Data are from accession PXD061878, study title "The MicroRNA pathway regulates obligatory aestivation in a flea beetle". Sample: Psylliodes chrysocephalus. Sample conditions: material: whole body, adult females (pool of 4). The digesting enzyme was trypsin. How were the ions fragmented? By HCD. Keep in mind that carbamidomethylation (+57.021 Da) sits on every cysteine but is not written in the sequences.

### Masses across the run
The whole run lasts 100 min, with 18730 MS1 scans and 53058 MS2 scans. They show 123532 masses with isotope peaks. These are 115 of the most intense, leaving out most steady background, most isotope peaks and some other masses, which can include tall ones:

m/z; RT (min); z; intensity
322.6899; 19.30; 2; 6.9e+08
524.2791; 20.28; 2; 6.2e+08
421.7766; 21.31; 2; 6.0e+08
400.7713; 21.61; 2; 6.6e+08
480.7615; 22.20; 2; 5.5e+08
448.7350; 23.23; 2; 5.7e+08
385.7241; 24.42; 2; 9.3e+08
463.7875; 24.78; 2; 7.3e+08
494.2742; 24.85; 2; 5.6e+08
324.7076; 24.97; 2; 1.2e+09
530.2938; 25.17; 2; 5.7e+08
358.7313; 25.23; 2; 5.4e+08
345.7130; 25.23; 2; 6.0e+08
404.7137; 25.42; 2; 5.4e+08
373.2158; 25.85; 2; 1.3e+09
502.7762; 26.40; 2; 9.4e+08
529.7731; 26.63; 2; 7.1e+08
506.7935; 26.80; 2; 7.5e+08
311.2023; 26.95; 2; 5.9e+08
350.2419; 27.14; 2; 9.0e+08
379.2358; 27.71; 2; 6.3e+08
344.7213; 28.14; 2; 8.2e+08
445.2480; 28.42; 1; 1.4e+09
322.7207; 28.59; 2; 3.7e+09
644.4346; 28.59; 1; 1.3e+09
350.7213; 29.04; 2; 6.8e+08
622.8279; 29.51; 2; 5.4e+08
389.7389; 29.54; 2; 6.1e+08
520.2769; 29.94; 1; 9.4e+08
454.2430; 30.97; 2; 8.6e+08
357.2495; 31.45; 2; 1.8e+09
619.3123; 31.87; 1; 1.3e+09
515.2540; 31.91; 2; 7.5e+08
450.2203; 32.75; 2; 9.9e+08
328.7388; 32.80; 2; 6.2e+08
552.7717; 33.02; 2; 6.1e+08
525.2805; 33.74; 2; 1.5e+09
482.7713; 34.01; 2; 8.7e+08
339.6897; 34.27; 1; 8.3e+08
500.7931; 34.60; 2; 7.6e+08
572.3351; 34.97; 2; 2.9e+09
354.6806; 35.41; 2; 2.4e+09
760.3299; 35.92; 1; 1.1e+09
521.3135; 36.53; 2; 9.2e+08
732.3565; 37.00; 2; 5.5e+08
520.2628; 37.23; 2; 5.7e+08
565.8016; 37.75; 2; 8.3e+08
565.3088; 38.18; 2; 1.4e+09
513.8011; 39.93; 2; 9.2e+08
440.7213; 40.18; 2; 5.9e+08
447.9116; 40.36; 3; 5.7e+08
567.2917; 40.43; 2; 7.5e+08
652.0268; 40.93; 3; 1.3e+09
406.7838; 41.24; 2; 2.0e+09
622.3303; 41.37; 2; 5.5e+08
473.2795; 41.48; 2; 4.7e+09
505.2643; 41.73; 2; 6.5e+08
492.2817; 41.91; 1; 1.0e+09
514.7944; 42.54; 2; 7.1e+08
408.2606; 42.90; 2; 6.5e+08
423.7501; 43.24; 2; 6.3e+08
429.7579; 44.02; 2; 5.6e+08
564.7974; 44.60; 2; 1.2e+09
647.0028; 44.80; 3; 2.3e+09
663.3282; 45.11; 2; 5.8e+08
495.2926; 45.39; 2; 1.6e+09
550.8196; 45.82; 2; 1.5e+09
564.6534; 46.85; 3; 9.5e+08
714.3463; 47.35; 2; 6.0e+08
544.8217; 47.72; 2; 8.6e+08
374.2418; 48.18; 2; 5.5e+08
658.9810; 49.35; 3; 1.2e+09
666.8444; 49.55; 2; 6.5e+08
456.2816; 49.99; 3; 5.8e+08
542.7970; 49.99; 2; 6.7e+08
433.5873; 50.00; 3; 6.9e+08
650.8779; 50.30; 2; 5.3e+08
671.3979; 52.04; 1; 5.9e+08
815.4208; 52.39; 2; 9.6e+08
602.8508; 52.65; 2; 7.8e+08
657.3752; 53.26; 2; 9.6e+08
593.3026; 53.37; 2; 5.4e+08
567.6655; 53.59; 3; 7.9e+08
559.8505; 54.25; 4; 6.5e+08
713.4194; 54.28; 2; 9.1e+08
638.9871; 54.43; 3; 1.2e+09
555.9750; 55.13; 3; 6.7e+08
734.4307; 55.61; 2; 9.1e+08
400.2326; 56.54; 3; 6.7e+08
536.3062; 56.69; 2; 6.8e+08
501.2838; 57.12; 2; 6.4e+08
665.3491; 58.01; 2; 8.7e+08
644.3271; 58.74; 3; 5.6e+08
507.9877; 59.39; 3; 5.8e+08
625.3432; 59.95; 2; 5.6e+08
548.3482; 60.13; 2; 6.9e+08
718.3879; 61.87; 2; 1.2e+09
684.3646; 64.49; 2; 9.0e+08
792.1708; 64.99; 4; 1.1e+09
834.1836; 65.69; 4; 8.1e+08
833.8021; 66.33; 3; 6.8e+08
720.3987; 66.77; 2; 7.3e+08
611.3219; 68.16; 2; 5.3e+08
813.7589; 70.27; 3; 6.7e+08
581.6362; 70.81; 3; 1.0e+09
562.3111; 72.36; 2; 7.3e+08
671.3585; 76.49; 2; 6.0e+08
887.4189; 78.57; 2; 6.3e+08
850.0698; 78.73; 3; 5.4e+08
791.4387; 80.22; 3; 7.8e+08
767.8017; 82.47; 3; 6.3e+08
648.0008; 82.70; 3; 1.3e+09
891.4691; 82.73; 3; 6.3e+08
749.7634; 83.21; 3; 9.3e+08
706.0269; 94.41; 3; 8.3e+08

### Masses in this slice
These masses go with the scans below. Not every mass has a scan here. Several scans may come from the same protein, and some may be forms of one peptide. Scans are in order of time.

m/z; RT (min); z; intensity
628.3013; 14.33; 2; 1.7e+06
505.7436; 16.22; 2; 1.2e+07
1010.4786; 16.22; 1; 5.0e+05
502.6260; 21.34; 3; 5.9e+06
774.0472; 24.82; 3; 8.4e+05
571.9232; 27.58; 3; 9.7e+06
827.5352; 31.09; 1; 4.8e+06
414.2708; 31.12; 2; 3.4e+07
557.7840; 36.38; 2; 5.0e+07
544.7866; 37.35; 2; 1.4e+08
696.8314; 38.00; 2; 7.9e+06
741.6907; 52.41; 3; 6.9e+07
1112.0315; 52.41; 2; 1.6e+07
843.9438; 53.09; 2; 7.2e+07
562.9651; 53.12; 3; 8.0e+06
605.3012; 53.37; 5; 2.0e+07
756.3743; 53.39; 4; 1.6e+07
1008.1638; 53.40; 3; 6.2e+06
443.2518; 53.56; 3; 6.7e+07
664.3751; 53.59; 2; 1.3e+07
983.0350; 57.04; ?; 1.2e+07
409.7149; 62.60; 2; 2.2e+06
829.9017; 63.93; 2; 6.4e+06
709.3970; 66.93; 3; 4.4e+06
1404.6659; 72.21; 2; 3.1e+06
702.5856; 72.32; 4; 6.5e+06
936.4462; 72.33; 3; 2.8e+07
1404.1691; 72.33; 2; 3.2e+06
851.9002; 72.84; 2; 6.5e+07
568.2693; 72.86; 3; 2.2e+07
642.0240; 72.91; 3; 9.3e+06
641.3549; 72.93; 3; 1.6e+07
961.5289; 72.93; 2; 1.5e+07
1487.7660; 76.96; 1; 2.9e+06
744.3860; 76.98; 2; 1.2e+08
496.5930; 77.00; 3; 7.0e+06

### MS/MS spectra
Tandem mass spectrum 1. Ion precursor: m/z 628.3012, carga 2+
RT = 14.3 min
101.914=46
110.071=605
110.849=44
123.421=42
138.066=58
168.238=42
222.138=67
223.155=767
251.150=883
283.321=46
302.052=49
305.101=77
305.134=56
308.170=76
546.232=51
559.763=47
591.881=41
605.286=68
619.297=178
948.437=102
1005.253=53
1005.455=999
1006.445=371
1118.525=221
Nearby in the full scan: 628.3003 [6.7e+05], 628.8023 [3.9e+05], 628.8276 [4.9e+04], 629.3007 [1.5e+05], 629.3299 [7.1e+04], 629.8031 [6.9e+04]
Peptide: HLGGNTAAAQCR, 0.70; or another sequence or form, 0.30
Protein: ATP-citrate synthase (PSYICH_LOCUS3022, A0A9P0CK62), if the peptide is right
Interpreted peaks:
  110.07 imm. H
  223.16 a2
  251.15 b2
  308.17 b3
  559.76 y11^2+
  605.29 y5
  619.30 parent-18^2+
  948.44 y9
  1005.46 y10
  1118.53 y11

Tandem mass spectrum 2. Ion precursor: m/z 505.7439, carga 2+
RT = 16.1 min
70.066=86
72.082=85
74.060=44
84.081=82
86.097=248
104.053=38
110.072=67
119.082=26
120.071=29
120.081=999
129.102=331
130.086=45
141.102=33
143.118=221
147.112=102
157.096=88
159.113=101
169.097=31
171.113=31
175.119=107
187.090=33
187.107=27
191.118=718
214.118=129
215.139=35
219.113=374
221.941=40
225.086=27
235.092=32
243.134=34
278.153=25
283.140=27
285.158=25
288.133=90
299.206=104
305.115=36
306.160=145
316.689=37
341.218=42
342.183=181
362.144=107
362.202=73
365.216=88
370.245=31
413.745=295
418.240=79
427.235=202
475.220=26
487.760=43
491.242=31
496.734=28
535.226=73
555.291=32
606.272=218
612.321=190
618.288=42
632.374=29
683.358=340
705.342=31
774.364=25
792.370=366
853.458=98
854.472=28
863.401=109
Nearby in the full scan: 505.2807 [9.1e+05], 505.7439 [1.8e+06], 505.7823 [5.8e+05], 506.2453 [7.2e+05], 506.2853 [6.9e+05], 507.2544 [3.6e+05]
Peptide: FASVDENTK, 0.99
Protein: ATP-citrate synthase (PSYICH_LOCUS3022, A0A9P0CK62)
Interpreted peaks:
  72.08 imm. V
  74.06 imm. T
  84.08 imm. K-17
  120.08 imm. F
  129.10 y1-18
  130.09 y1-17
  147.11 y1
  159.11 int. SV-28
  169.10 int. SV-18
  187.11 int. SV
  191.12 a2
  219.11 b2
  288.13 b3-18
  362.20 y3
  491.24 y4
  496.73 parent-18^2+
  606.27 y5
  705.34 y6
  774.36 y7-18
  792.37 y7
  863.40 y8

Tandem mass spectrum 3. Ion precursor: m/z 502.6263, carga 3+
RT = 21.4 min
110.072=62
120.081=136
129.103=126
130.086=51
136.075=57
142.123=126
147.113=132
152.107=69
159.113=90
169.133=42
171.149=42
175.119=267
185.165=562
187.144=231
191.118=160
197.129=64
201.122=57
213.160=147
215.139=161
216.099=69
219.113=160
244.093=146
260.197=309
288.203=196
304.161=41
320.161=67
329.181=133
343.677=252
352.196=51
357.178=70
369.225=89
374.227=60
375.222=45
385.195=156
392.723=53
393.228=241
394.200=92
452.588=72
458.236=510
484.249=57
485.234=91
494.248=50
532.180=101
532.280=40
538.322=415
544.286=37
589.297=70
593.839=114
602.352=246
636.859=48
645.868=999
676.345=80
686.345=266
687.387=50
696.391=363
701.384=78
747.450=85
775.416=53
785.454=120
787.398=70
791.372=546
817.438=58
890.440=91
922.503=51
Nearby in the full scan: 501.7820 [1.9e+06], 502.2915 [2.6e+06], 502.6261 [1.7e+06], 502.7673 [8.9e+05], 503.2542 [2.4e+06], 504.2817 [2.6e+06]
Peptide: LTSQATRPPAIPPR isolated at M+1, 0.99
Protein: ATP-citrate synthase (PSYICH_LOCUS3022, A0A9P0CK62)
Interpreted peaks:
  175.12 y1
  187.14 a2
  197.13 b2-18
  215.14 b2
  352.20 y3-17
  369.23 y3
  374.23 y7^2+
  538.32 y10^2+
  593.84 y11-17^2+
  602.35 y11^2+
  636.86 y12-18^2+
  645.87 y12^2+
  687.39 y13-18^2+
  696.39 y13^2+
  747.45 y7

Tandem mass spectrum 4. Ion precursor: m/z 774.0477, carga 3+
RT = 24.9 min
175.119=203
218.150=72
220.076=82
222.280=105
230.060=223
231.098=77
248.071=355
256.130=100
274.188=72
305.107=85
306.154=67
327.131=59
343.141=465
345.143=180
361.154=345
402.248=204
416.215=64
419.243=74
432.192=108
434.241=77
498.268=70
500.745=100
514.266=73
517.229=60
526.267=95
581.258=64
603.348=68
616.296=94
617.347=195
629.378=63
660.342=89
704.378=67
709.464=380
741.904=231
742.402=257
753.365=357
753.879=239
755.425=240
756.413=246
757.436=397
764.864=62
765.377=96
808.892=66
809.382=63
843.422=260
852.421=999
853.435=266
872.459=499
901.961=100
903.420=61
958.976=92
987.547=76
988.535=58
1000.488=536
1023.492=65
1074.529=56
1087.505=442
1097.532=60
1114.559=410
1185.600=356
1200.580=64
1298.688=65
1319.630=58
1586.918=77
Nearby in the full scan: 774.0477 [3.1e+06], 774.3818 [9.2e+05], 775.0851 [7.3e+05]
Peptide: ATTENVPTPAHISPPSNSQGDAK isolated at M+1, 0.90
Protein: ATP-citrate synthase (PSYICH_LOCUS3022, A0A9P0CK62)
Interpreted peaks:
  218.15 y2
  256.13 b3-18
  327.13 int. TEN-18
  345.14 int. TEN
  419.24 int. PAHI
  500.75 y10^2+
  517.23 b5
  616.30 b6
  617.35 int. PTPAHI
  660.34 b13^2+
  753.37 y15^2+
  843.42 y17-18^2+
  852.42 y17^2+
  901.96 y18^2+
  903.42 y9
  958.98 y19^2+
  1000.49 y10
  1023.49 y20^2+
  1087.51 y11
  1200.58 y12
  1319.63 y13-18

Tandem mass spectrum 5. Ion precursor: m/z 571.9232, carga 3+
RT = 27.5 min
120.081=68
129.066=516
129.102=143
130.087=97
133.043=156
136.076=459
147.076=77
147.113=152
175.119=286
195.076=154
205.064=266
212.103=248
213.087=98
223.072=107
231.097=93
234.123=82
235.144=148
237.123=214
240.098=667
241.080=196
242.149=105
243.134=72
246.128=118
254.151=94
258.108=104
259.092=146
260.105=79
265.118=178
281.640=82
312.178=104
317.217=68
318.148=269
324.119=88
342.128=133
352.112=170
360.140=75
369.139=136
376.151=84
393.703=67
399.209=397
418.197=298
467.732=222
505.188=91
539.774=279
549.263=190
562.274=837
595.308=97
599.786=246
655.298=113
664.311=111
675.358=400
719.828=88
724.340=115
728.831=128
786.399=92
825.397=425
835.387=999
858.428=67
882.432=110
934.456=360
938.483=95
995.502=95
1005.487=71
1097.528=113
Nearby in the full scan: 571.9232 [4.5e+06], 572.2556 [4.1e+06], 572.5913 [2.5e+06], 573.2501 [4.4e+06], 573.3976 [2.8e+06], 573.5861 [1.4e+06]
Peptide: EQEETYVCIYSHR, 0.99
Protein: ATP-citrate synthase (PSYICH_LOCUS3022, A0A9P0CK62)
Interpreted peaks:
  133.04 imm. C(cam)
  136.08 imm. Y
  175.12 y1
  213.09 int. ET-18
  231.10 int. ET
  237.12 int. TY-28
  240.10 b2-18
  241.08 b2-17
  258.11 b2
  259.09 int. EE
  260.11 int. VC
  265.12 int. TY
  281.64 y4^2+
  312.18 y2
  342.13 int. EET-18
  360.14 int. EET
  369.14 b3-18
  399.21 y3
  418.20 y6^2+
  467.73 y7^2+
  549.26 y8^2+
  562.27 y4
  599.79 y9^2+
  655.30 y10-18^2+
  664.31 y10^2+
  675.36 y5
  719.83 y11-18^2+
  728.83 y11^2+
  835.39 y6
  934.46 y7
  1097.53 y8

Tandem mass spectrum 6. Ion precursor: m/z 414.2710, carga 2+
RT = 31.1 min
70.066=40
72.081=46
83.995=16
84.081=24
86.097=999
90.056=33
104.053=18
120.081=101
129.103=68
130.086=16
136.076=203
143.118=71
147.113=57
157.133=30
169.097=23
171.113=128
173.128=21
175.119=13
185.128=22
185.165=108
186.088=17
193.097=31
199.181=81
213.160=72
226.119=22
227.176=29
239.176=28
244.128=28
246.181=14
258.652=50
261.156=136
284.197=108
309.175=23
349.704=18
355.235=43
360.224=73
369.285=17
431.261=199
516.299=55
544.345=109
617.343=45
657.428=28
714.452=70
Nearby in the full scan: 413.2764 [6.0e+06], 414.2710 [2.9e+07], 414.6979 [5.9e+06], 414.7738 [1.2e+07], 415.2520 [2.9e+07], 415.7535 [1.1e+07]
Peptide: LGLIAVNK, 0.99
Protein: ATP-citrate synthase (PSYICH_LOCUS3022, A0A9P0CK62)
Interpreted peaks:
  72.08 imm. V
  84.08 imm. K-17
  86.10 imm. L/I
  129.10 y1-18
  130.09 y1-17
  143.12 a2
  147.11 y1
  157.13 int. IA-28
  171.11 b2
  185.13 int. IA
  199.18 int. LI-28
  227.18 int. LI
  244.13 y2-17
  261.16 y2
  284.20 b3
  355.24 int. GLIA
  360.22 y3
  431.26 y4
  544.35 y5
  657.43 y6
  714.45 y7

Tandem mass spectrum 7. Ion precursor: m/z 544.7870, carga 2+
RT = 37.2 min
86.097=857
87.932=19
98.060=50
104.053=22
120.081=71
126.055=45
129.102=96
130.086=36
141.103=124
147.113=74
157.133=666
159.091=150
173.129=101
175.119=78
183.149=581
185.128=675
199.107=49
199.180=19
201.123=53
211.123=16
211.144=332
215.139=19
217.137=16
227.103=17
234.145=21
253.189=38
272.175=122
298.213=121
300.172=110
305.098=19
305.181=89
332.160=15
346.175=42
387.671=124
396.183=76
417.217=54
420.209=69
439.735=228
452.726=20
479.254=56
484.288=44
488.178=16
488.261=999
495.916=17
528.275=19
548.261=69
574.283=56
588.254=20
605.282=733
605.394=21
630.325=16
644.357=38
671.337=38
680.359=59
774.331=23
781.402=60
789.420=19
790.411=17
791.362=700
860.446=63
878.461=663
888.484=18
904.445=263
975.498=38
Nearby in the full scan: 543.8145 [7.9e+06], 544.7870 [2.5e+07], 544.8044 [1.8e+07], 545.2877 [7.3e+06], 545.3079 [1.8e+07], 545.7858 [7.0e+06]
Peptide: AIIWGMQNR, 0.99
Protein: ATP-citrate synthase (PSYICH_LOCUS3022, A0A9P0CK62)
Interpreted peaks:
  86.10 imm. L/I
  104.05 imm. M
  157.13 a2
  159.09 imm. W
  175.12 y1
  185.13 b2
  272.18 int. IW-28
  298.21 b3
  300.17 int. IW
  387.67 y6-17^2+
  396.18 y6^2+
  417.22 y3
  452.73 y7^2+
  484.29 b4
  548.26 y4
  588.25 y5-17
  605.28 y5
  774.33 y6-17
  791.36 y6
  904.45 y7
Likely co-fragmented peptide: LPPTFIDASK (2+, m/z 544.80): y1 147.11, b2 211.14, y2 234.15, y3 305.18, y4 420.21, y6 680.36, y8 878.46

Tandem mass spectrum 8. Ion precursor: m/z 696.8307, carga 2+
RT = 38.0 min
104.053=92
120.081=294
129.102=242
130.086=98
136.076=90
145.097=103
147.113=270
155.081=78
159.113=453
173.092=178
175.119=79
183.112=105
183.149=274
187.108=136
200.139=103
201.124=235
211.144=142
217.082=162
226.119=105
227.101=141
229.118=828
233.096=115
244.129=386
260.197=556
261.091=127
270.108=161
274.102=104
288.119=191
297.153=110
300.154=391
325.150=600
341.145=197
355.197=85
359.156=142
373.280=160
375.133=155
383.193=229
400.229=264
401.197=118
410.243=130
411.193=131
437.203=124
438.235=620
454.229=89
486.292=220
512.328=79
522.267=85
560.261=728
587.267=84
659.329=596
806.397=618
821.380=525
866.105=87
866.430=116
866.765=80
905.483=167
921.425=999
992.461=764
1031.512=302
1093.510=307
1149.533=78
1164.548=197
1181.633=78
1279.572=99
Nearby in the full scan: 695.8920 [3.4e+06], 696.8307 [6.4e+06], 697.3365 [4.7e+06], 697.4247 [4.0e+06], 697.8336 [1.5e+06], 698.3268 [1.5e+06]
Peptide: LDATADFVCRPQ, 0.99
Protein: ATP-citrate synthase (PSYICH_LOCUS3022, A0A9P0CK62)
Interpreted peaks:
  120.08 imm. F
  145.10 int. AT-28
  155.08 int. AT-18
  173.09 int. AT
  201.12 a2
  226.12 y2-18
  227.10 y2-17
  229.12 b2
  244.13 y2
  270.11 int. DAT-18
  288.12 int. DAT
  300.15 b3
  359.16 int. DATA
  383.19 b4-18
  400.23 y3
  454.23 b5-18
  560.26 y4
  587.27 b6
  659.33 y5
  806.40 y6
  921.43 y7
  992.46 y8
  1093.51 y9
  1149.53 b10
  1164.55 y10
  1279.57 y11

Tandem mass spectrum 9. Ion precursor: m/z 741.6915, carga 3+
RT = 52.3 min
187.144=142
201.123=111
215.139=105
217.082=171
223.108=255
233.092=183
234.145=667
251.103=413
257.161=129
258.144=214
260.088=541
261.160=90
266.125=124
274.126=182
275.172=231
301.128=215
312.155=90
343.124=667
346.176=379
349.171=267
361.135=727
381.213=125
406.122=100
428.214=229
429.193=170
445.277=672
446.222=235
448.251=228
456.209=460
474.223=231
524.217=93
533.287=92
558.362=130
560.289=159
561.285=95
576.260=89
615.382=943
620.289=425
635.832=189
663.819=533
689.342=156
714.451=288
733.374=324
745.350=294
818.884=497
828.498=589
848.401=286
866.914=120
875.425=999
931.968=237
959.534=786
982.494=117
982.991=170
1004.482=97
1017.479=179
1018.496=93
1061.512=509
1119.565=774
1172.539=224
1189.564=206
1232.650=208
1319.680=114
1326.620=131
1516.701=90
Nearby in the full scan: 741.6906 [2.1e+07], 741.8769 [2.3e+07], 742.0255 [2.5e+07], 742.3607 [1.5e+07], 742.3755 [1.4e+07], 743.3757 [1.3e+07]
Peptide: SGDTILFYHQGGVDIGDVDSK, 0.99
Protein: ATP-citrate synthase (PSYICH_LOCUS3022, A0A9P0CK62)
Interpreted peaks:
  187.14 int. TI-28
  215.14 int. TI
  217.08 int. DT
  234.15 y2
  260.09 b3
  261.16 int. LF
  266.13 int. HQ
  301.13 int. YH
  343.12 b4-18
  349.17 y3
  361.14 b4
  446.22 a5
  456.21 b5-18
  474.22 b5
  561.29 int. LFYH
  576.26 int. FYHQ
  620.29 y6
  663.82 y13^2+
  733.37 y7
  745.35 y14^2+
  818.88 y15^2+
  848.40 y8
  866.91 y16-17^2+
  875.43 y16^2+
  931.97 y17^2+
  982.49 y18^2+
  982.99 y18^2+ 13C
  1004.48 y10
  1061.51 y11
  1172.54 y12-17
  1189.56 y12
  1326.62 y13

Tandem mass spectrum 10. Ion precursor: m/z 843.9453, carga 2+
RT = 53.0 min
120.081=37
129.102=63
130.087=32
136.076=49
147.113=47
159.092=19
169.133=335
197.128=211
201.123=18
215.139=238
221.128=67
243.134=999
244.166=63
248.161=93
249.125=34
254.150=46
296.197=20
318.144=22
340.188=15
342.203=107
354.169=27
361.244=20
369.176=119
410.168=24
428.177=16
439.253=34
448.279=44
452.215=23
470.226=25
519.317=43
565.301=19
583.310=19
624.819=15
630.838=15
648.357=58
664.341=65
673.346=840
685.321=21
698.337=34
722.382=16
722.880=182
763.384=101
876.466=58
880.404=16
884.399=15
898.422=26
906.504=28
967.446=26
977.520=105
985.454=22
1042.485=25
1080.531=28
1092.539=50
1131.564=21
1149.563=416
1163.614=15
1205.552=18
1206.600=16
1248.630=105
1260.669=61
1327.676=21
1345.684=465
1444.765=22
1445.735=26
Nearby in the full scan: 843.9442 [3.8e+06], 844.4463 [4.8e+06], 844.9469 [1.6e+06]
Peptide: LEVPVGDTIDEASITK, 0.99
Protein: ATP-citrate synthase (PSYICH_LOCUS3022, A0A9P0CK62)
Interpreted peaks:
  129.10 y1-18
  130.09 y1-17
  147.11 y1
  169.13 int. VP-28
  197.13 int. VP
  201.12 int. SI
  215.14 a2
  243.13 b2
  248.16 y2
  254.15 int. PVG
  296.20 int. VPV
  342.20 b3
  361.24 y3
  369.18 int. PVGD
  439.25 b4
  448.28 y4
  470.23 int. PVGDT
  519.32 y5
  583.31 int. PVGDTI
  624.82 y12^2+
  648.36 y6
  664.34 y13-18^2+
  673.35 y13^2+
  722.88 y14^2+
  763.38 y7
  876.47 y8
  977.52 y9
  1092.54 y10
  1149.56 y11
  1248.63 y12
  1327.68 y13-18
  1345.68 y13
  1444.77 y14

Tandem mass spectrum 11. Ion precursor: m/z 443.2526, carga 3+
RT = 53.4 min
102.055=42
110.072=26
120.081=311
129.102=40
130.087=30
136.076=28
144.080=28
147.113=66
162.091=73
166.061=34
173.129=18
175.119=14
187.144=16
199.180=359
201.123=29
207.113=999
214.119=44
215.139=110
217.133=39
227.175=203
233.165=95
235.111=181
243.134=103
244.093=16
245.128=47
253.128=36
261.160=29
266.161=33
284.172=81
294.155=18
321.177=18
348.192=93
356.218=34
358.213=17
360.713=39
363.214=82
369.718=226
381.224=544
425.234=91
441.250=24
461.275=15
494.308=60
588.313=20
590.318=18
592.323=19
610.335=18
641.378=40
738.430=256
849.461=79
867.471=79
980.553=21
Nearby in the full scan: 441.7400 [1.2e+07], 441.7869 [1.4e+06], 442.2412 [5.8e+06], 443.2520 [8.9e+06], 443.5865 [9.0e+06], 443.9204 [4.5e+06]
Peptide: SFIIEPFIPHK, 0.99
Protein: ATP-citrate synthase (PSYICH_LOCUS3022, A0A9P0CK62)
Interpreted peaks:
  102.06 imm. E
  110.07 imm. H
  120.08 imm. F
  129.10 y1-18
  130.09 y1-17
  147.11 y1
  199.18 int. II-28
  207.11 a2
  215.14 int. IE-28
  217.13 int. PF-28
  227.18 int. II
  233.17 int. FI-28
  235.11 b2
  243.13 int. IE
  245.13 int. PF
  261.16 int. FI
  266.16 y2-18
  284.17 y2
  348.19 b3
  356.22 int. IIE
  358.21 int. PFI
  363.21 y3-18
  369.72 y6^2+
  381.22 y3
  425.23 y7-18^2+
  461.28 b4
  494.31 y4
  590.32 b5
  592.32 int. PFIPH
  641.38 y5
  738.43 y6
  849.46 y7-18
  867.47 y7
  980.55 y8

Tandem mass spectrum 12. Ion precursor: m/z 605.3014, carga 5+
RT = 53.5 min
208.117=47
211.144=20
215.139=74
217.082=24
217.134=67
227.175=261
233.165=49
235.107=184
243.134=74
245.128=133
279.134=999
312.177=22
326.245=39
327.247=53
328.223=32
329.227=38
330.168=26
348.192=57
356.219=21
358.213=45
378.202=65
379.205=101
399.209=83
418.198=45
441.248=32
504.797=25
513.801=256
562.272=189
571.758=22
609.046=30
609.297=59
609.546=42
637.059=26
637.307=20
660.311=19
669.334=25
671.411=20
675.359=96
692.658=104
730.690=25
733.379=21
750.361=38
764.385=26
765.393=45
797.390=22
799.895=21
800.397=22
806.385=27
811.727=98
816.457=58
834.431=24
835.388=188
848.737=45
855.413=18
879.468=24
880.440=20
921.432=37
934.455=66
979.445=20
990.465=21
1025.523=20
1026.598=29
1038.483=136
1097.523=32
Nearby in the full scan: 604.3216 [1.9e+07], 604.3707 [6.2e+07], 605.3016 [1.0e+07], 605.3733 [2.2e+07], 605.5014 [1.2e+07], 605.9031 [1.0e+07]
Relative to scan 5, the neutral mass is about 1308.72 Da heavier. Shared peaks include that scan's y2, y3, y4, y5, y6, y6^2+, y7 and y8.
Peptide: SFIIEPFIPHKEQEETYVCIYSHR, 0.99
Protein: ATP-citrate synthase (PSYICH_LOCUS3022, A0A9P0CK62)
Interpreted peaks:
  211.14 int. IP
  215.14 int. IE-28
  217.13 int. PF-28
  227.18 int. II
  235.11 b2
  243.13 int. IE
  245.13 int. PF
  279.13 y6^3+
  312.18 y2
  348.19 b3
  356.22 int. IIE
  358.21 int. PFI
  399.21 y3
  418.20 y6^2+
  562.27 y4
  660.31 y15^3+
  675.36 y5
  692.66 y16^3+
  811.73 y19^3+
  834.43 b7
  835.39 y6
  921.43 y14^2+
  934.46 y7
  1038.48 y16^2+
  1097.52 y8

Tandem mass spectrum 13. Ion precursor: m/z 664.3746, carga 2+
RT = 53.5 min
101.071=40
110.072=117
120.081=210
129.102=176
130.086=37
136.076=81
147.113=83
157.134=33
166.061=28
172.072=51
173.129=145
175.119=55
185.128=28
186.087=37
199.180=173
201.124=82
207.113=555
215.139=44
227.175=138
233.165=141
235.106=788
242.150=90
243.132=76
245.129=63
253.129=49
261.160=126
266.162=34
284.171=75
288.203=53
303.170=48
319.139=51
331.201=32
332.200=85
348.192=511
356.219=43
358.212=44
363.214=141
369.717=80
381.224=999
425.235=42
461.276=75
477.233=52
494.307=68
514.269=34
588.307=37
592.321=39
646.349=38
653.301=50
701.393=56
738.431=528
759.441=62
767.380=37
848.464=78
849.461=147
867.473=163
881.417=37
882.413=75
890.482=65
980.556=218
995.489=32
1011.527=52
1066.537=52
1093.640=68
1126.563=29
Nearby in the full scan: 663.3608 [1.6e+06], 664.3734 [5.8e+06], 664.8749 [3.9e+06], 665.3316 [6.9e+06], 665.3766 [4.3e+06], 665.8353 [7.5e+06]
The same neutral mass as scan 11, in a different charge state and at about the same time. Shared peaks include scan 11's y1, y2, y3, y4, y6, y6^2+, y7 and y8.
Peptide: SFIIEPFIPHK, 0.99
Protein: ATP-citrate synthase (PSYICH_LOCUS3022, A0A9P0CK62)
Interpreted peaks:
  110.07 imm. H
  120.08 imm. F
  129.10 y1-18
  130.09 y1-17
  147.11 y1
  199.18 int. II-28
  207.11 a2
  215.14 int. IE-28
  227.18 int. II
  233.17 int. FI-28
  235.11 b2
  243.13 int. IE
  245.13 int. PF
  261.16 int. FI
  266.16 y2-18
  284.17 y2
  348.19 b3
  356.22 int. IIE
  358.21 int. PFI
  363.21 y3-18
  369.72 y6^2+
  381.22 y3
  425.24 y7-18^2+
  461.28 b4
  494.31 y4
  592.32 int. PFIPH
  738.43 y6
  849.46 y7-18
  867.47 y7
  980.56 y8
  1093.64 y9
Likely co-fragmented peptide: GNFYFIEVNAR (2+, m/z 665.33): b2 172.07, y1 175.12, b3 319.14, y5 588.31, y6 701.39, y7 848.46, y8 1011.53

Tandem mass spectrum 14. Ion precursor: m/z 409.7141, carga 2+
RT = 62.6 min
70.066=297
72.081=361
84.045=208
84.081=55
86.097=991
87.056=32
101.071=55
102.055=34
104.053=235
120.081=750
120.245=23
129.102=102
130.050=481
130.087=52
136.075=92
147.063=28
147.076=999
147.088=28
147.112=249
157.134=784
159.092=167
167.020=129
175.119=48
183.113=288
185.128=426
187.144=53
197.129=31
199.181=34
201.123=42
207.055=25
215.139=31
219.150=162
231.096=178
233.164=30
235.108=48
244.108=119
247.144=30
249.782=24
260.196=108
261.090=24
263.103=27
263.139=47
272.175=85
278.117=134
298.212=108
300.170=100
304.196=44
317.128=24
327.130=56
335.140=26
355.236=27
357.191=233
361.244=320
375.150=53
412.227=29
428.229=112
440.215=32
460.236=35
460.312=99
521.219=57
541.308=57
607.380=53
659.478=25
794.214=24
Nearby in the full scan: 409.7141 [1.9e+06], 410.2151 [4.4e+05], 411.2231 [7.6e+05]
Against scan 7, this peptide measures about 270.15 Da lighter. Recurring here: scan 7's b2 and b3. Shifted by that mass: scan 7's y3 to 147.08 (y1 here), y4 to 278.12 (y2 here), y5 to 335.14 (y3 here), y6 to 521.22 (y4 here).
Peptide: AIIWGMQ, 0.95
Protein: ATP-citrate synthase (PSYICH_LOCUS3022, A0A9P0CK62)
Interpreted peaks:
  84.05 imm. Q-17
  86.10 imm. L/I
  101.07 imm. Q
  104.05 imm. M
  130.05 y1-17
  147.08 y1
  157.13 a2
  159.09 imm. W
  185.13 b2
  244.11 int. WG
  261.09 y2-17
  272.18 int. IW-28
  278.12 y2
  298.21 b3
  300.17 int. IW
  317.13 y3-18
  335.14 y3
  357.19 int. IWG
  375.15 int. WGM
  521.22 y4
  541.31 b5

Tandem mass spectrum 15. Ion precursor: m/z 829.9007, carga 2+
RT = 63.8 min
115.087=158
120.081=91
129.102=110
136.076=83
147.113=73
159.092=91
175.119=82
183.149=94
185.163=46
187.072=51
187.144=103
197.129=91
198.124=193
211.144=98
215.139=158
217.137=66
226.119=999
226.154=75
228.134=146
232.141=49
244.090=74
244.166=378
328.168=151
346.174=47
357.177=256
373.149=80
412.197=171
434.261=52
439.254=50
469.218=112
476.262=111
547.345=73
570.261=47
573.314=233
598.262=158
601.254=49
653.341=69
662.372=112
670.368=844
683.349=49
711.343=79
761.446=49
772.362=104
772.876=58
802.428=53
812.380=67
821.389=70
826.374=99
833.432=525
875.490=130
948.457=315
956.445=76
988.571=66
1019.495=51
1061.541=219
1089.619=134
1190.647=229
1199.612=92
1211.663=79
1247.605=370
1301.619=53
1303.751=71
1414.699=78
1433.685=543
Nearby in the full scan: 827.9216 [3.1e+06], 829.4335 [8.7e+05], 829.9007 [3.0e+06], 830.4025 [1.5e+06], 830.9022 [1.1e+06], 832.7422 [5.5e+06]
Peptide: PQWGEIDYPPPFGR, 0.99
Protein: ATP-citrate synthase (PSYICH_LOCUS3022, A0A9P0CK62)
Interpreted peaks:
  120.08 imm. F
  136.08 imm. Y
  159.09 imm. W
  175.12 y1
  187.07 int. GE
  198.12 a2
  226.12 b2
  232.14 y2
  373.15 int. WGE
  412.20 b3
  469.22 b4
  476.26 y4
  573.31 y5
  598.26 b5
  653.34 y6-17
  670.37 y6
  683.35 a6
  711.34 b6
  821.39 parent-17^2+
  826.37 b7
  833.43 y7
  948.46 y8
  1061.54 y9
  1247.61 y11
  1433.69 y12

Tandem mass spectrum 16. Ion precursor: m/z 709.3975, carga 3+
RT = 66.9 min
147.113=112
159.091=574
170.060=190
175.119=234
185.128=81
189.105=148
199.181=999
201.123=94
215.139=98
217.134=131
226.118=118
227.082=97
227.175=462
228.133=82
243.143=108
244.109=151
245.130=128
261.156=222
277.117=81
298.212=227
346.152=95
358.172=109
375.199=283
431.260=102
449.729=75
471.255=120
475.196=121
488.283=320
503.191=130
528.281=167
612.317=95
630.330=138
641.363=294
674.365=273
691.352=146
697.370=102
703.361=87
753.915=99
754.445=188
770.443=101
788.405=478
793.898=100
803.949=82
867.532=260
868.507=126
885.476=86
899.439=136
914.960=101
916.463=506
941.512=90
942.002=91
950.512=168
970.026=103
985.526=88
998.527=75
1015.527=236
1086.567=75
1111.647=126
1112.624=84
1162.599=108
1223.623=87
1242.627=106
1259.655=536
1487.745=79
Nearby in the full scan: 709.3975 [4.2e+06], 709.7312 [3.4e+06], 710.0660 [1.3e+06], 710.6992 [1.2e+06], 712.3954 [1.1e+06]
Peptide: LIAVNKDIPFVQNWIAER, 0.99
Protein: ATP-citrate synthase (PSYICH_LOCUS3022, A0A9P0CK62)
Interpreted peaks:
  159.09 imm. W
  175.12 y1
  185.13 int. IA
  199.18 a2
  217.13 int. PF-28
  227.18 b2
  228.13 int. VQ
  243.14 int. NK
  245.13 int. PF
  298.21 b3
  358.17 y3-17
  375.20 y3
  449.73 y7-18^2+
  471.26 y4-17
  488.28 y4
  630.33 y10^2+
  674.37 y5
  754.45 b7
  788.41 y6
  867.53 b8
  899.44 y7-17
  916.46 y7
  941.51 y16-18^2+
  942.00 y16-17^2+
  950.51 y16^2+
  998.53 y17-17^2+
  1015.53 y8
  1111.65 b10
  1162.60 y9
  1242.63 y10-17
  1259.66 y10

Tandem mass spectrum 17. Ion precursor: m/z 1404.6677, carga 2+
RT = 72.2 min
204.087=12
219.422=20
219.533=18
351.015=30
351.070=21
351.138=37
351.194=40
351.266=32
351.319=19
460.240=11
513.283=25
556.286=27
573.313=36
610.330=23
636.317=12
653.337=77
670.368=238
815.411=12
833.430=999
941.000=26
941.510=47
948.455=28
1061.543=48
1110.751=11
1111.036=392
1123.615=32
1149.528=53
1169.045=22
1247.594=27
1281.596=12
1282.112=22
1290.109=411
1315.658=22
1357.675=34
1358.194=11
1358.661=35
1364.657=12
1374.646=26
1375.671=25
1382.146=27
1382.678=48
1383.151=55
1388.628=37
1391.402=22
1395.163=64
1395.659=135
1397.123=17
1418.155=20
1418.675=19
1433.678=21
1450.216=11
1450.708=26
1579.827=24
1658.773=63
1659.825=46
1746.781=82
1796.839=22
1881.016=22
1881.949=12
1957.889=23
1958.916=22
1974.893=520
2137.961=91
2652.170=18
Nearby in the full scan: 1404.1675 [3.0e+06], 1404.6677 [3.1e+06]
Peptide: LDATADFVCRPQWGEIDYPPPFGR isolated at M+1, 0.90
Protein: ATP-citrate synthase (PSYICH_LOCUS3022, A0A9P0CK62)
Interpreted peaks:
  556.29 y5-17
  573.31 y5
  653.34 y6-17
  670.37 y6
  833.43 y7
  948.46 y8
  1061.54 y9
  1111.04 y18^2+
  1149.53 b10
  1247.59 y11
  1281.60 y22-17^2+
  1290.11 y22^2+
  1374.65 b12
  1395.16 parent-18^2+
  1395.66 parent-17^2+
  1433.68 y12
  1658.77 y14
  1746.78 b15
  1957.89 b17-17
  1974.89 b17
  2137.96 b18

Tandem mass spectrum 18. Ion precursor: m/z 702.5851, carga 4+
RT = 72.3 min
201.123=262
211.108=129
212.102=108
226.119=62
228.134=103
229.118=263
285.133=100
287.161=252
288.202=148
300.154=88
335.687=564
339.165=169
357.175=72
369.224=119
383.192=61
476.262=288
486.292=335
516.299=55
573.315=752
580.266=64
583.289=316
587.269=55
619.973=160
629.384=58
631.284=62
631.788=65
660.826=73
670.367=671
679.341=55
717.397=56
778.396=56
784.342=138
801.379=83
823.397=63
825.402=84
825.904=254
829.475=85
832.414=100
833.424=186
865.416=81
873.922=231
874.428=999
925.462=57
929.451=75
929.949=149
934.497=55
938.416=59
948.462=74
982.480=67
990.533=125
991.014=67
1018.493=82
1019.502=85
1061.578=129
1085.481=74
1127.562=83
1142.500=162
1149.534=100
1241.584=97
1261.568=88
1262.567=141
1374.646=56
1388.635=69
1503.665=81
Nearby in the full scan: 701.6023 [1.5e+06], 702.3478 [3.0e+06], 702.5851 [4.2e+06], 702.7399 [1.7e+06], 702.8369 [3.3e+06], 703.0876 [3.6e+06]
Compared with scan 15, the neutral mass is about 1148.52 Da heavier. The peaks in common include that scan's y4, y5, y6, y7 and y8. Shifted by that mass: scan 15's b2 to 1374.65 (b12 here).
Peptide: LDATADFVCRPQWGEIDYPPPFGR, 0.90
Protein: ATP-citrate synthase (PSYICH_LOCUS3022, A0A9P0CK62)
Interpreted peaks:
  201.12 a2
  211.11 b2-18
  229.12 b2
  287.16 y5^2+
  300.15 b3
  335.69 y6^2+
  383.19 b4-18
  476.26 y4
  573.32 y5
  587.27 b6
  670.37 y6
  833.42 y7
  948.46 y8
  1149.53 b10
  1374.65 b12

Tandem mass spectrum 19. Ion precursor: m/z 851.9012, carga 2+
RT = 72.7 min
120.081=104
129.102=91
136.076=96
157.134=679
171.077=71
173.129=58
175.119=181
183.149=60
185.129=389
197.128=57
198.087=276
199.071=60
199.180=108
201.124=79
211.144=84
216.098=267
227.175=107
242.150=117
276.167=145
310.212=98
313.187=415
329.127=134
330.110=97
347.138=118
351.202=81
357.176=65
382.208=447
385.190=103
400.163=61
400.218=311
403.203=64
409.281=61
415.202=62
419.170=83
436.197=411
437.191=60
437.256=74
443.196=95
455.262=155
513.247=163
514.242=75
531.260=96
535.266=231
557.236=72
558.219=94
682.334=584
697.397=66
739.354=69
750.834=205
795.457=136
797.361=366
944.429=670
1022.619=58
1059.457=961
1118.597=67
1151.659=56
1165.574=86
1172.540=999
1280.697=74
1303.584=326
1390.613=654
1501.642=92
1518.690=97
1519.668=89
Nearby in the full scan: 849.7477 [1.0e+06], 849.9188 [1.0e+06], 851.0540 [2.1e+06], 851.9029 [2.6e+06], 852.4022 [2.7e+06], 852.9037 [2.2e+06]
Peptide: AIQSMLDFDFVCTR, 0.99
Protein: ATP-citrate synthase (PSYICH_LOCUS3022, A0A9P0CK62)
Interpreted peaks:
  120.08 imm. F
  157.13 a2
  175.12 y1
  185.13 b2
  198.09 int. QS-18
  216.10 int. QS
  242.15 int. IQ
  276.17 y2
  313.19 b3
  329.13 int. QSM-18
  347.14 int. QSM
  382.21 b4-18
  400.22 b4
  419.17 y3-17
  436.20 y3
  513.25 b5-18
  531.26 b5
  535.27 y4
  682.33 y5
  750.83 y12-18^2+
  797.36 y6
  944.43 y7
  1059.46 y8
  1172.54 y9
  1303.58 y10
  1390.61 y11
  1501.64 y12-17

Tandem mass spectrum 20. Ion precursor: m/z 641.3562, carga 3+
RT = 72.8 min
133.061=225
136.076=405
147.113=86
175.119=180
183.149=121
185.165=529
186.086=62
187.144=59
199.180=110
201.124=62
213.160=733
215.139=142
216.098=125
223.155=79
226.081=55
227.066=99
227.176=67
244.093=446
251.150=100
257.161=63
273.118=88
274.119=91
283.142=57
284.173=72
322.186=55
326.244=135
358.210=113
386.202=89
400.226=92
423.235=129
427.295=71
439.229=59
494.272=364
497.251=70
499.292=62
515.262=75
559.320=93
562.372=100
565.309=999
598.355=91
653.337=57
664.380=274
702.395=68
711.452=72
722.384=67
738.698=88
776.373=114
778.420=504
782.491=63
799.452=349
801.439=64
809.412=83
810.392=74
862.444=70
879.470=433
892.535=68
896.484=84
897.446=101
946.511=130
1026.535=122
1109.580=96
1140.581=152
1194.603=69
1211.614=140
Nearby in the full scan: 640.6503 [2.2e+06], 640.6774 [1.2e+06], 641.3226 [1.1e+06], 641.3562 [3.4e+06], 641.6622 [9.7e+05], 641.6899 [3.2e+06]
Peptide: VLITGGGIANFTNVAATFR, 0.99
Protein: ATP-citrate synthase (PSYICH_LOCUS3022, A0A9P0CK62)
Interpreted peaks:
  175.12 y1
  185.17 a2
  186.09 int. AN
  187.14 int. IT-28
  199.18 int. LI-28
  213.16 b2
  215.14 int. IT
  216.10 int. TN
  227.18 int. LI
  273.12 int. TGGG
  322.19 y2
  326.24 b3
  386.20 int. TNVA
  423.24 y3
  427.30 b4
  494.27 y4
  565.31 y5
  598.36 b7
  664.38 y6
  778.42 y7
  862.44 y8-17
  879.47 y8
  1026.54 y9
  1140.58 y10
  1211.61 y11

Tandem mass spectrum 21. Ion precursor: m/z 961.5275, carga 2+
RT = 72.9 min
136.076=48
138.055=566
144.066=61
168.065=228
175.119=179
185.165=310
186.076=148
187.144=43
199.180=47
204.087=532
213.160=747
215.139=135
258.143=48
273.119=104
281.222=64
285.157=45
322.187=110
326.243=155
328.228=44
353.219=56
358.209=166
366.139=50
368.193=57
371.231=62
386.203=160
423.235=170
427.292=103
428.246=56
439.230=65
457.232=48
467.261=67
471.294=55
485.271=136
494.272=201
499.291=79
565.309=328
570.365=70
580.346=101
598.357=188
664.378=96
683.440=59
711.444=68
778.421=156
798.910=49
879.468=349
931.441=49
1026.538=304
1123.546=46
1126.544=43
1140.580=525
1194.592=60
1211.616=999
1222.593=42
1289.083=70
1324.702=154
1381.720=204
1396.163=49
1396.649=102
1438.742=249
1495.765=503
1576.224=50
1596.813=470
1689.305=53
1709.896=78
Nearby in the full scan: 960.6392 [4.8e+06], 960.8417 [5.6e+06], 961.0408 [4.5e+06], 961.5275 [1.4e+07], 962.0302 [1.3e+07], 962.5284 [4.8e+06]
Same neutral mass as scan 20, at another charge and at about the same time. Recurring here: that scan's y4, y5, y6, y7, y8, y9, y10 and y11.
Peptide: VLITGGGIANFTNVAATFR, 0.99
Protein: ATP-citrate synthase (PSYICH_LOCUS3022, A0A9P0CK62)
Interpreted peaks:
  175.12 y1
  185.17 a2
  187.14 int. IT-28
  213.16 b2
  215.14 int. IT
  273.12 int. TGGG
  285.16 int. NVA
  322.19 y2
  326.24 b3
  386.20 int. TNVA
  423.24 y3
  427.29 b4
  494.27 y4
  565.31 y5
  570.37 a7
  580.35 b7-18
  598.36 b7
  664.38 y6
  683.44 a8
  711.44 b8
  778.42 y7
  798.91 y16^2+
  879.47 y8
  1026.54 y9
  1123.55 y10-17
  1140.58 y10
  1194.59 y11-17
  1211.62 y11
  1324.70 y12
  1381.72 y13
  1438.74 y14
  1495.77 y15
  1596.81 y16
  1709.90 y17

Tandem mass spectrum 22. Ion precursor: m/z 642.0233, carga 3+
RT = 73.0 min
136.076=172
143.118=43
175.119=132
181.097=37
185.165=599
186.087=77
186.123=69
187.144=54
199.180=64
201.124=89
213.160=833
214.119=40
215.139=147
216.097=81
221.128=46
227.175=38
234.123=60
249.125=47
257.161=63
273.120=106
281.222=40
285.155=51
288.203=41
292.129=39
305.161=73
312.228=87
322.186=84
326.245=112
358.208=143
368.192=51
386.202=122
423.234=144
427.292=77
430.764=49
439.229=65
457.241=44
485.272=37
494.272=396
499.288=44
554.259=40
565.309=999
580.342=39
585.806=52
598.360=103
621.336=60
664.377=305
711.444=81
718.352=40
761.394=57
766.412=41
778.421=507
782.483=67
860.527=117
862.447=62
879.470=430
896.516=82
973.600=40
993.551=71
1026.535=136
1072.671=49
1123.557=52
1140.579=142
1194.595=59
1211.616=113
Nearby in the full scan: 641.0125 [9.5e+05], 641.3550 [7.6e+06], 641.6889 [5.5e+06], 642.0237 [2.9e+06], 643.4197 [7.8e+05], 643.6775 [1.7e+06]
Peptide: VLITGGGIANFTNVAATFR isolated at M+2, 0.99
Protein: ATP-citrate synthase (PSYICH_LOCUS3022, A0A9P0CK62)
Interpreted peaks:
  175.12 y1
  185.17 a2
  186.09 int. AN
  186.12 int. NV-28
  187.14 int. IT-28
  199.18 int. LI-28
  213.16 b2
  214.12 int. NV
  215.14 int. IT
  216.10 int. TN
  221.13 int. FT-28
  227.18 int. LI
  249.13 int. FT
  273.12 int. TGGG
  285.16 int. NVA
  305.16 y2-17
  322.19 y2
  326.25 b3
  386.20 int. TNVA
  423.23 y3
  427.29 b4
  494.27 y4
  565.31 y5
  580.34 b7-18
  598.36 b7
  664.38 y6
  711.44 b8
  761.39 y7-17
  778.42 y7
  782.48 b9
  862.45 y8-17
  879.47 y8
  896.52 b10
  1026.54 y9
  1123.56 y10-17
  1140.58 y10
  1194.60 y11-17
  1211.62 y11

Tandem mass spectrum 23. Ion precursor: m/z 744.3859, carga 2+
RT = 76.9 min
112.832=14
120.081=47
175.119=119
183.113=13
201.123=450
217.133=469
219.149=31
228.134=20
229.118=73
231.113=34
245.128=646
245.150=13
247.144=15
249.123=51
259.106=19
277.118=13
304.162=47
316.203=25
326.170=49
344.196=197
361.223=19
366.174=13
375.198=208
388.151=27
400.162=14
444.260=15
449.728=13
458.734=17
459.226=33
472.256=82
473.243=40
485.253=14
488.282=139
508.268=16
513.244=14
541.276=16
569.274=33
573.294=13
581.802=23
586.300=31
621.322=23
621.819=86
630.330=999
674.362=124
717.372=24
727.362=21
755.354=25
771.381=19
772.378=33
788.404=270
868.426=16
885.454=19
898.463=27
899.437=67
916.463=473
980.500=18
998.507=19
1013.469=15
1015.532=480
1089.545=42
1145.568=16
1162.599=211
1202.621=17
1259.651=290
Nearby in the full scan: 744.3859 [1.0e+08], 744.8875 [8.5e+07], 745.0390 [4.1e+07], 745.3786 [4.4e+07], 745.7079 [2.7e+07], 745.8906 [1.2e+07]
Compared with scan 16, this peptide measures about 638.41 Da lighter. Recurring here: that scan's y4, y5, y6, y7, y8, y9, y10 and y10^2+. Moved by the same mass: scan 16's b8 to 229.12 (b2 here), b10 to 473.24 (b4 here).
Peptide: DIPFVQNWIAER, 0.99
Protein: ATP-citrate synthase (PSYICH_LOCUS3022, A0A9P0CK62)
Interpreted peaks:
  120.08 imm. F
  175.12 y1
  201.12 a2
  217.13 int. PF-28
  219.15 int. FV-28
  228.13 int. VQ
  229.12 b2
  245.13 int. PF
  247.14 int. FV
  304.16 y2
  326.17 b3
  344.20 int. PFV
  375.20 y3
  449.73 y7-18^2+
  458.73 y7^2+
  472.26 int. PFVQ
  473.24 b4
  485.25 int. NWIA
  488.28 y4
  508.27 y8^2+
  573.29 y9-17^2+
  581.80 y9^2+
  586.30 int. PFVQN
  621.32 y10-18^2+
  621.82 y10-17^2+
  630.33 y10^2+
  674.36 y5
  771.38 y6-17
  772.38 int. PFVQNW
  788.40 y6
  899.44 y7-17
  916.46 y7
  998.51 y8-17
  1015.53 y8
  1145.57 y9-17
  1162.60 y9
  1259.65 y10

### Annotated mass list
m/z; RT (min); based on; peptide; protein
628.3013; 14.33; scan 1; HLGGNTAAAQCR (uncertain); ATP-citrate synthase (A0A9P0CK62), if the peptide is right
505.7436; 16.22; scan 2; FASVDENTK; ATP-citrate synthase (A0A9P0CK62)
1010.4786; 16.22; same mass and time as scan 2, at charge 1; FASVDENTK; ATP-citrate synthase (A0A9P0CK62)
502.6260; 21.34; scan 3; LTSQATRPPAIPPR isolated at M+1; ATP-citrate synthase (A0A9P0CK62)
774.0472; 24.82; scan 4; ATTENVPTPAHISPPSNSQGDAK isolated at M+1; ATP-citrate synthase (A0A9P0CK62)
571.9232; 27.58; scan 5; EQEETYVCIYSHR; ATP-citrate synthase (A0A9P0CK62)
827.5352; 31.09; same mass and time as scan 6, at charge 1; LGLIAVNK; ATP-citrate synthase (A0A9P0CK62)
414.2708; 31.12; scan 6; LGLIAVNK; ATP-citrate synthase (A0A9P0CK62)
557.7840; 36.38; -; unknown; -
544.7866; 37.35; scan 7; AIIWGMQNR; ATP-citrate synthase (A0A9P0CK62)
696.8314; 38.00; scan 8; LDATADFVCRPQ; ATP-citrate synthase (A0A9P0CK62)
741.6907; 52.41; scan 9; SGDTILFYHQGGVDIGDVDSK; ATP-citrate synthase (A0A9P0CK62)
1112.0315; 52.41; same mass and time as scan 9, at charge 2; SGDTILFYHQGGVDIGDVDSK; ATP-citrate synthase (A0A9P0CK62)
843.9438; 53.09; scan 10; LEVPVGDTIDEASITK; ATP-citrate synthase (A0A9P0CK62)
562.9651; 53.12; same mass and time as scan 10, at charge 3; LEVPVGDTIDEASITK; ATP-citrate synthase (A0A9P0CK62)
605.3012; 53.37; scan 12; SFIIEPFIPHKEQEETYVCIYSHR; ATP-citrate synthase (A0A9P0CK62)
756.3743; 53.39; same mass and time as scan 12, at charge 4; SFIIEPFIPHKEQEETYVCIYSHR; ATP-citrate synthase (A0A9P0CK62)
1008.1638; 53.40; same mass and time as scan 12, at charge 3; SFIIEPFIPHKEQEETYVCIYSHR; ATP-citrate synthase (A0A9P0CK62)
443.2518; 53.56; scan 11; SFIIEPFIPHK; ATP-citrate synthase (A0A9P0CK62)
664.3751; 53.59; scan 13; SFIIEPFIPHK; ATP-citrate synthase (A0A9P0CK62)
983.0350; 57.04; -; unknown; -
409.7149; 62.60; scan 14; AIIWGMQ; ATP-citrate synthase (A0A9P0CK62)
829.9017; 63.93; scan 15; PQWGEIDYPPPFGR; ATP-citrate synthase (A0A9P0CK62)
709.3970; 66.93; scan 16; LIAVNKDIPFVQNWIAER; ATP-citrate synthase (A0A9P0CK62)
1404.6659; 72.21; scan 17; LDATADFVCRPQWGEIDYPPPFGR isolated at M+1; ATP-citrate synthase (A0A9P0CK62)
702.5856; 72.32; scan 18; LDATADFVCRPQWGEIDYPPPFGR; ATP-citrate synthase (A0A9P0CK62)
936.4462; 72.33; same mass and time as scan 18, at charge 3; LDATADFVCRPQWGEIDYPPPFGR; ATP-citrate synthase (A0A9P0CK62)
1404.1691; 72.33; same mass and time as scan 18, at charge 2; LDATADFVCRPQWGEIDYPPPFGR; ATP-citrate synthase (A0A9P0CK62)
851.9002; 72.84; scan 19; AIQSMLDFDFVCTR; ATP-citrate synthase (A0A9P0CK62)
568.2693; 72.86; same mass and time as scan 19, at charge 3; AIQSMLDFDFVCTR; ATP-citrate synthase (A0A9P0CK62)
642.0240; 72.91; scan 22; VLITGGGIANFTNVAATFR isolated at M+2; ATP-citrate synthase (A0A9P0CK62)
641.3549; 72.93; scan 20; VLITGGGIANFTNVAATFR; ATP-citrate synthase (A0A9P0CK62)
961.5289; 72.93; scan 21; VLITGGGIANFTNVAATFR; ATP-citrate synthase (A0A9P0CK62)
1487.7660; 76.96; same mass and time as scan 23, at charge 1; DIPFVQNWIAER; ATP-citrate synthase (A0A9P0CK62)
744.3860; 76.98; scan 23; DIPFVQNWIAER; ATP-citrate synthase (A0A9P0CK62)
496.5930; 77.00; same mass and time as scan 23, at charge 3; DIPFVQNWIAER; ATP-citrate synthase (A0A9P0CK62)

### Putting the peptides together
- Scans 2, 3, 4, 5, 6, 7, 8, 9, 10, 11, 12, 13, 14, 15, 16, 17, 18, 19, 20, 21, 22 and 23: 18 peptides of ATP-citrate synthase (PSYICH_LOCUS3022, A0A9P0CK62). These scans cover residues 30-38, 68-87, 103-147, 151-166, 220-243, 336-354, 450-486 and 497-519 of its 1101 residues. Scan 1 may belong here too.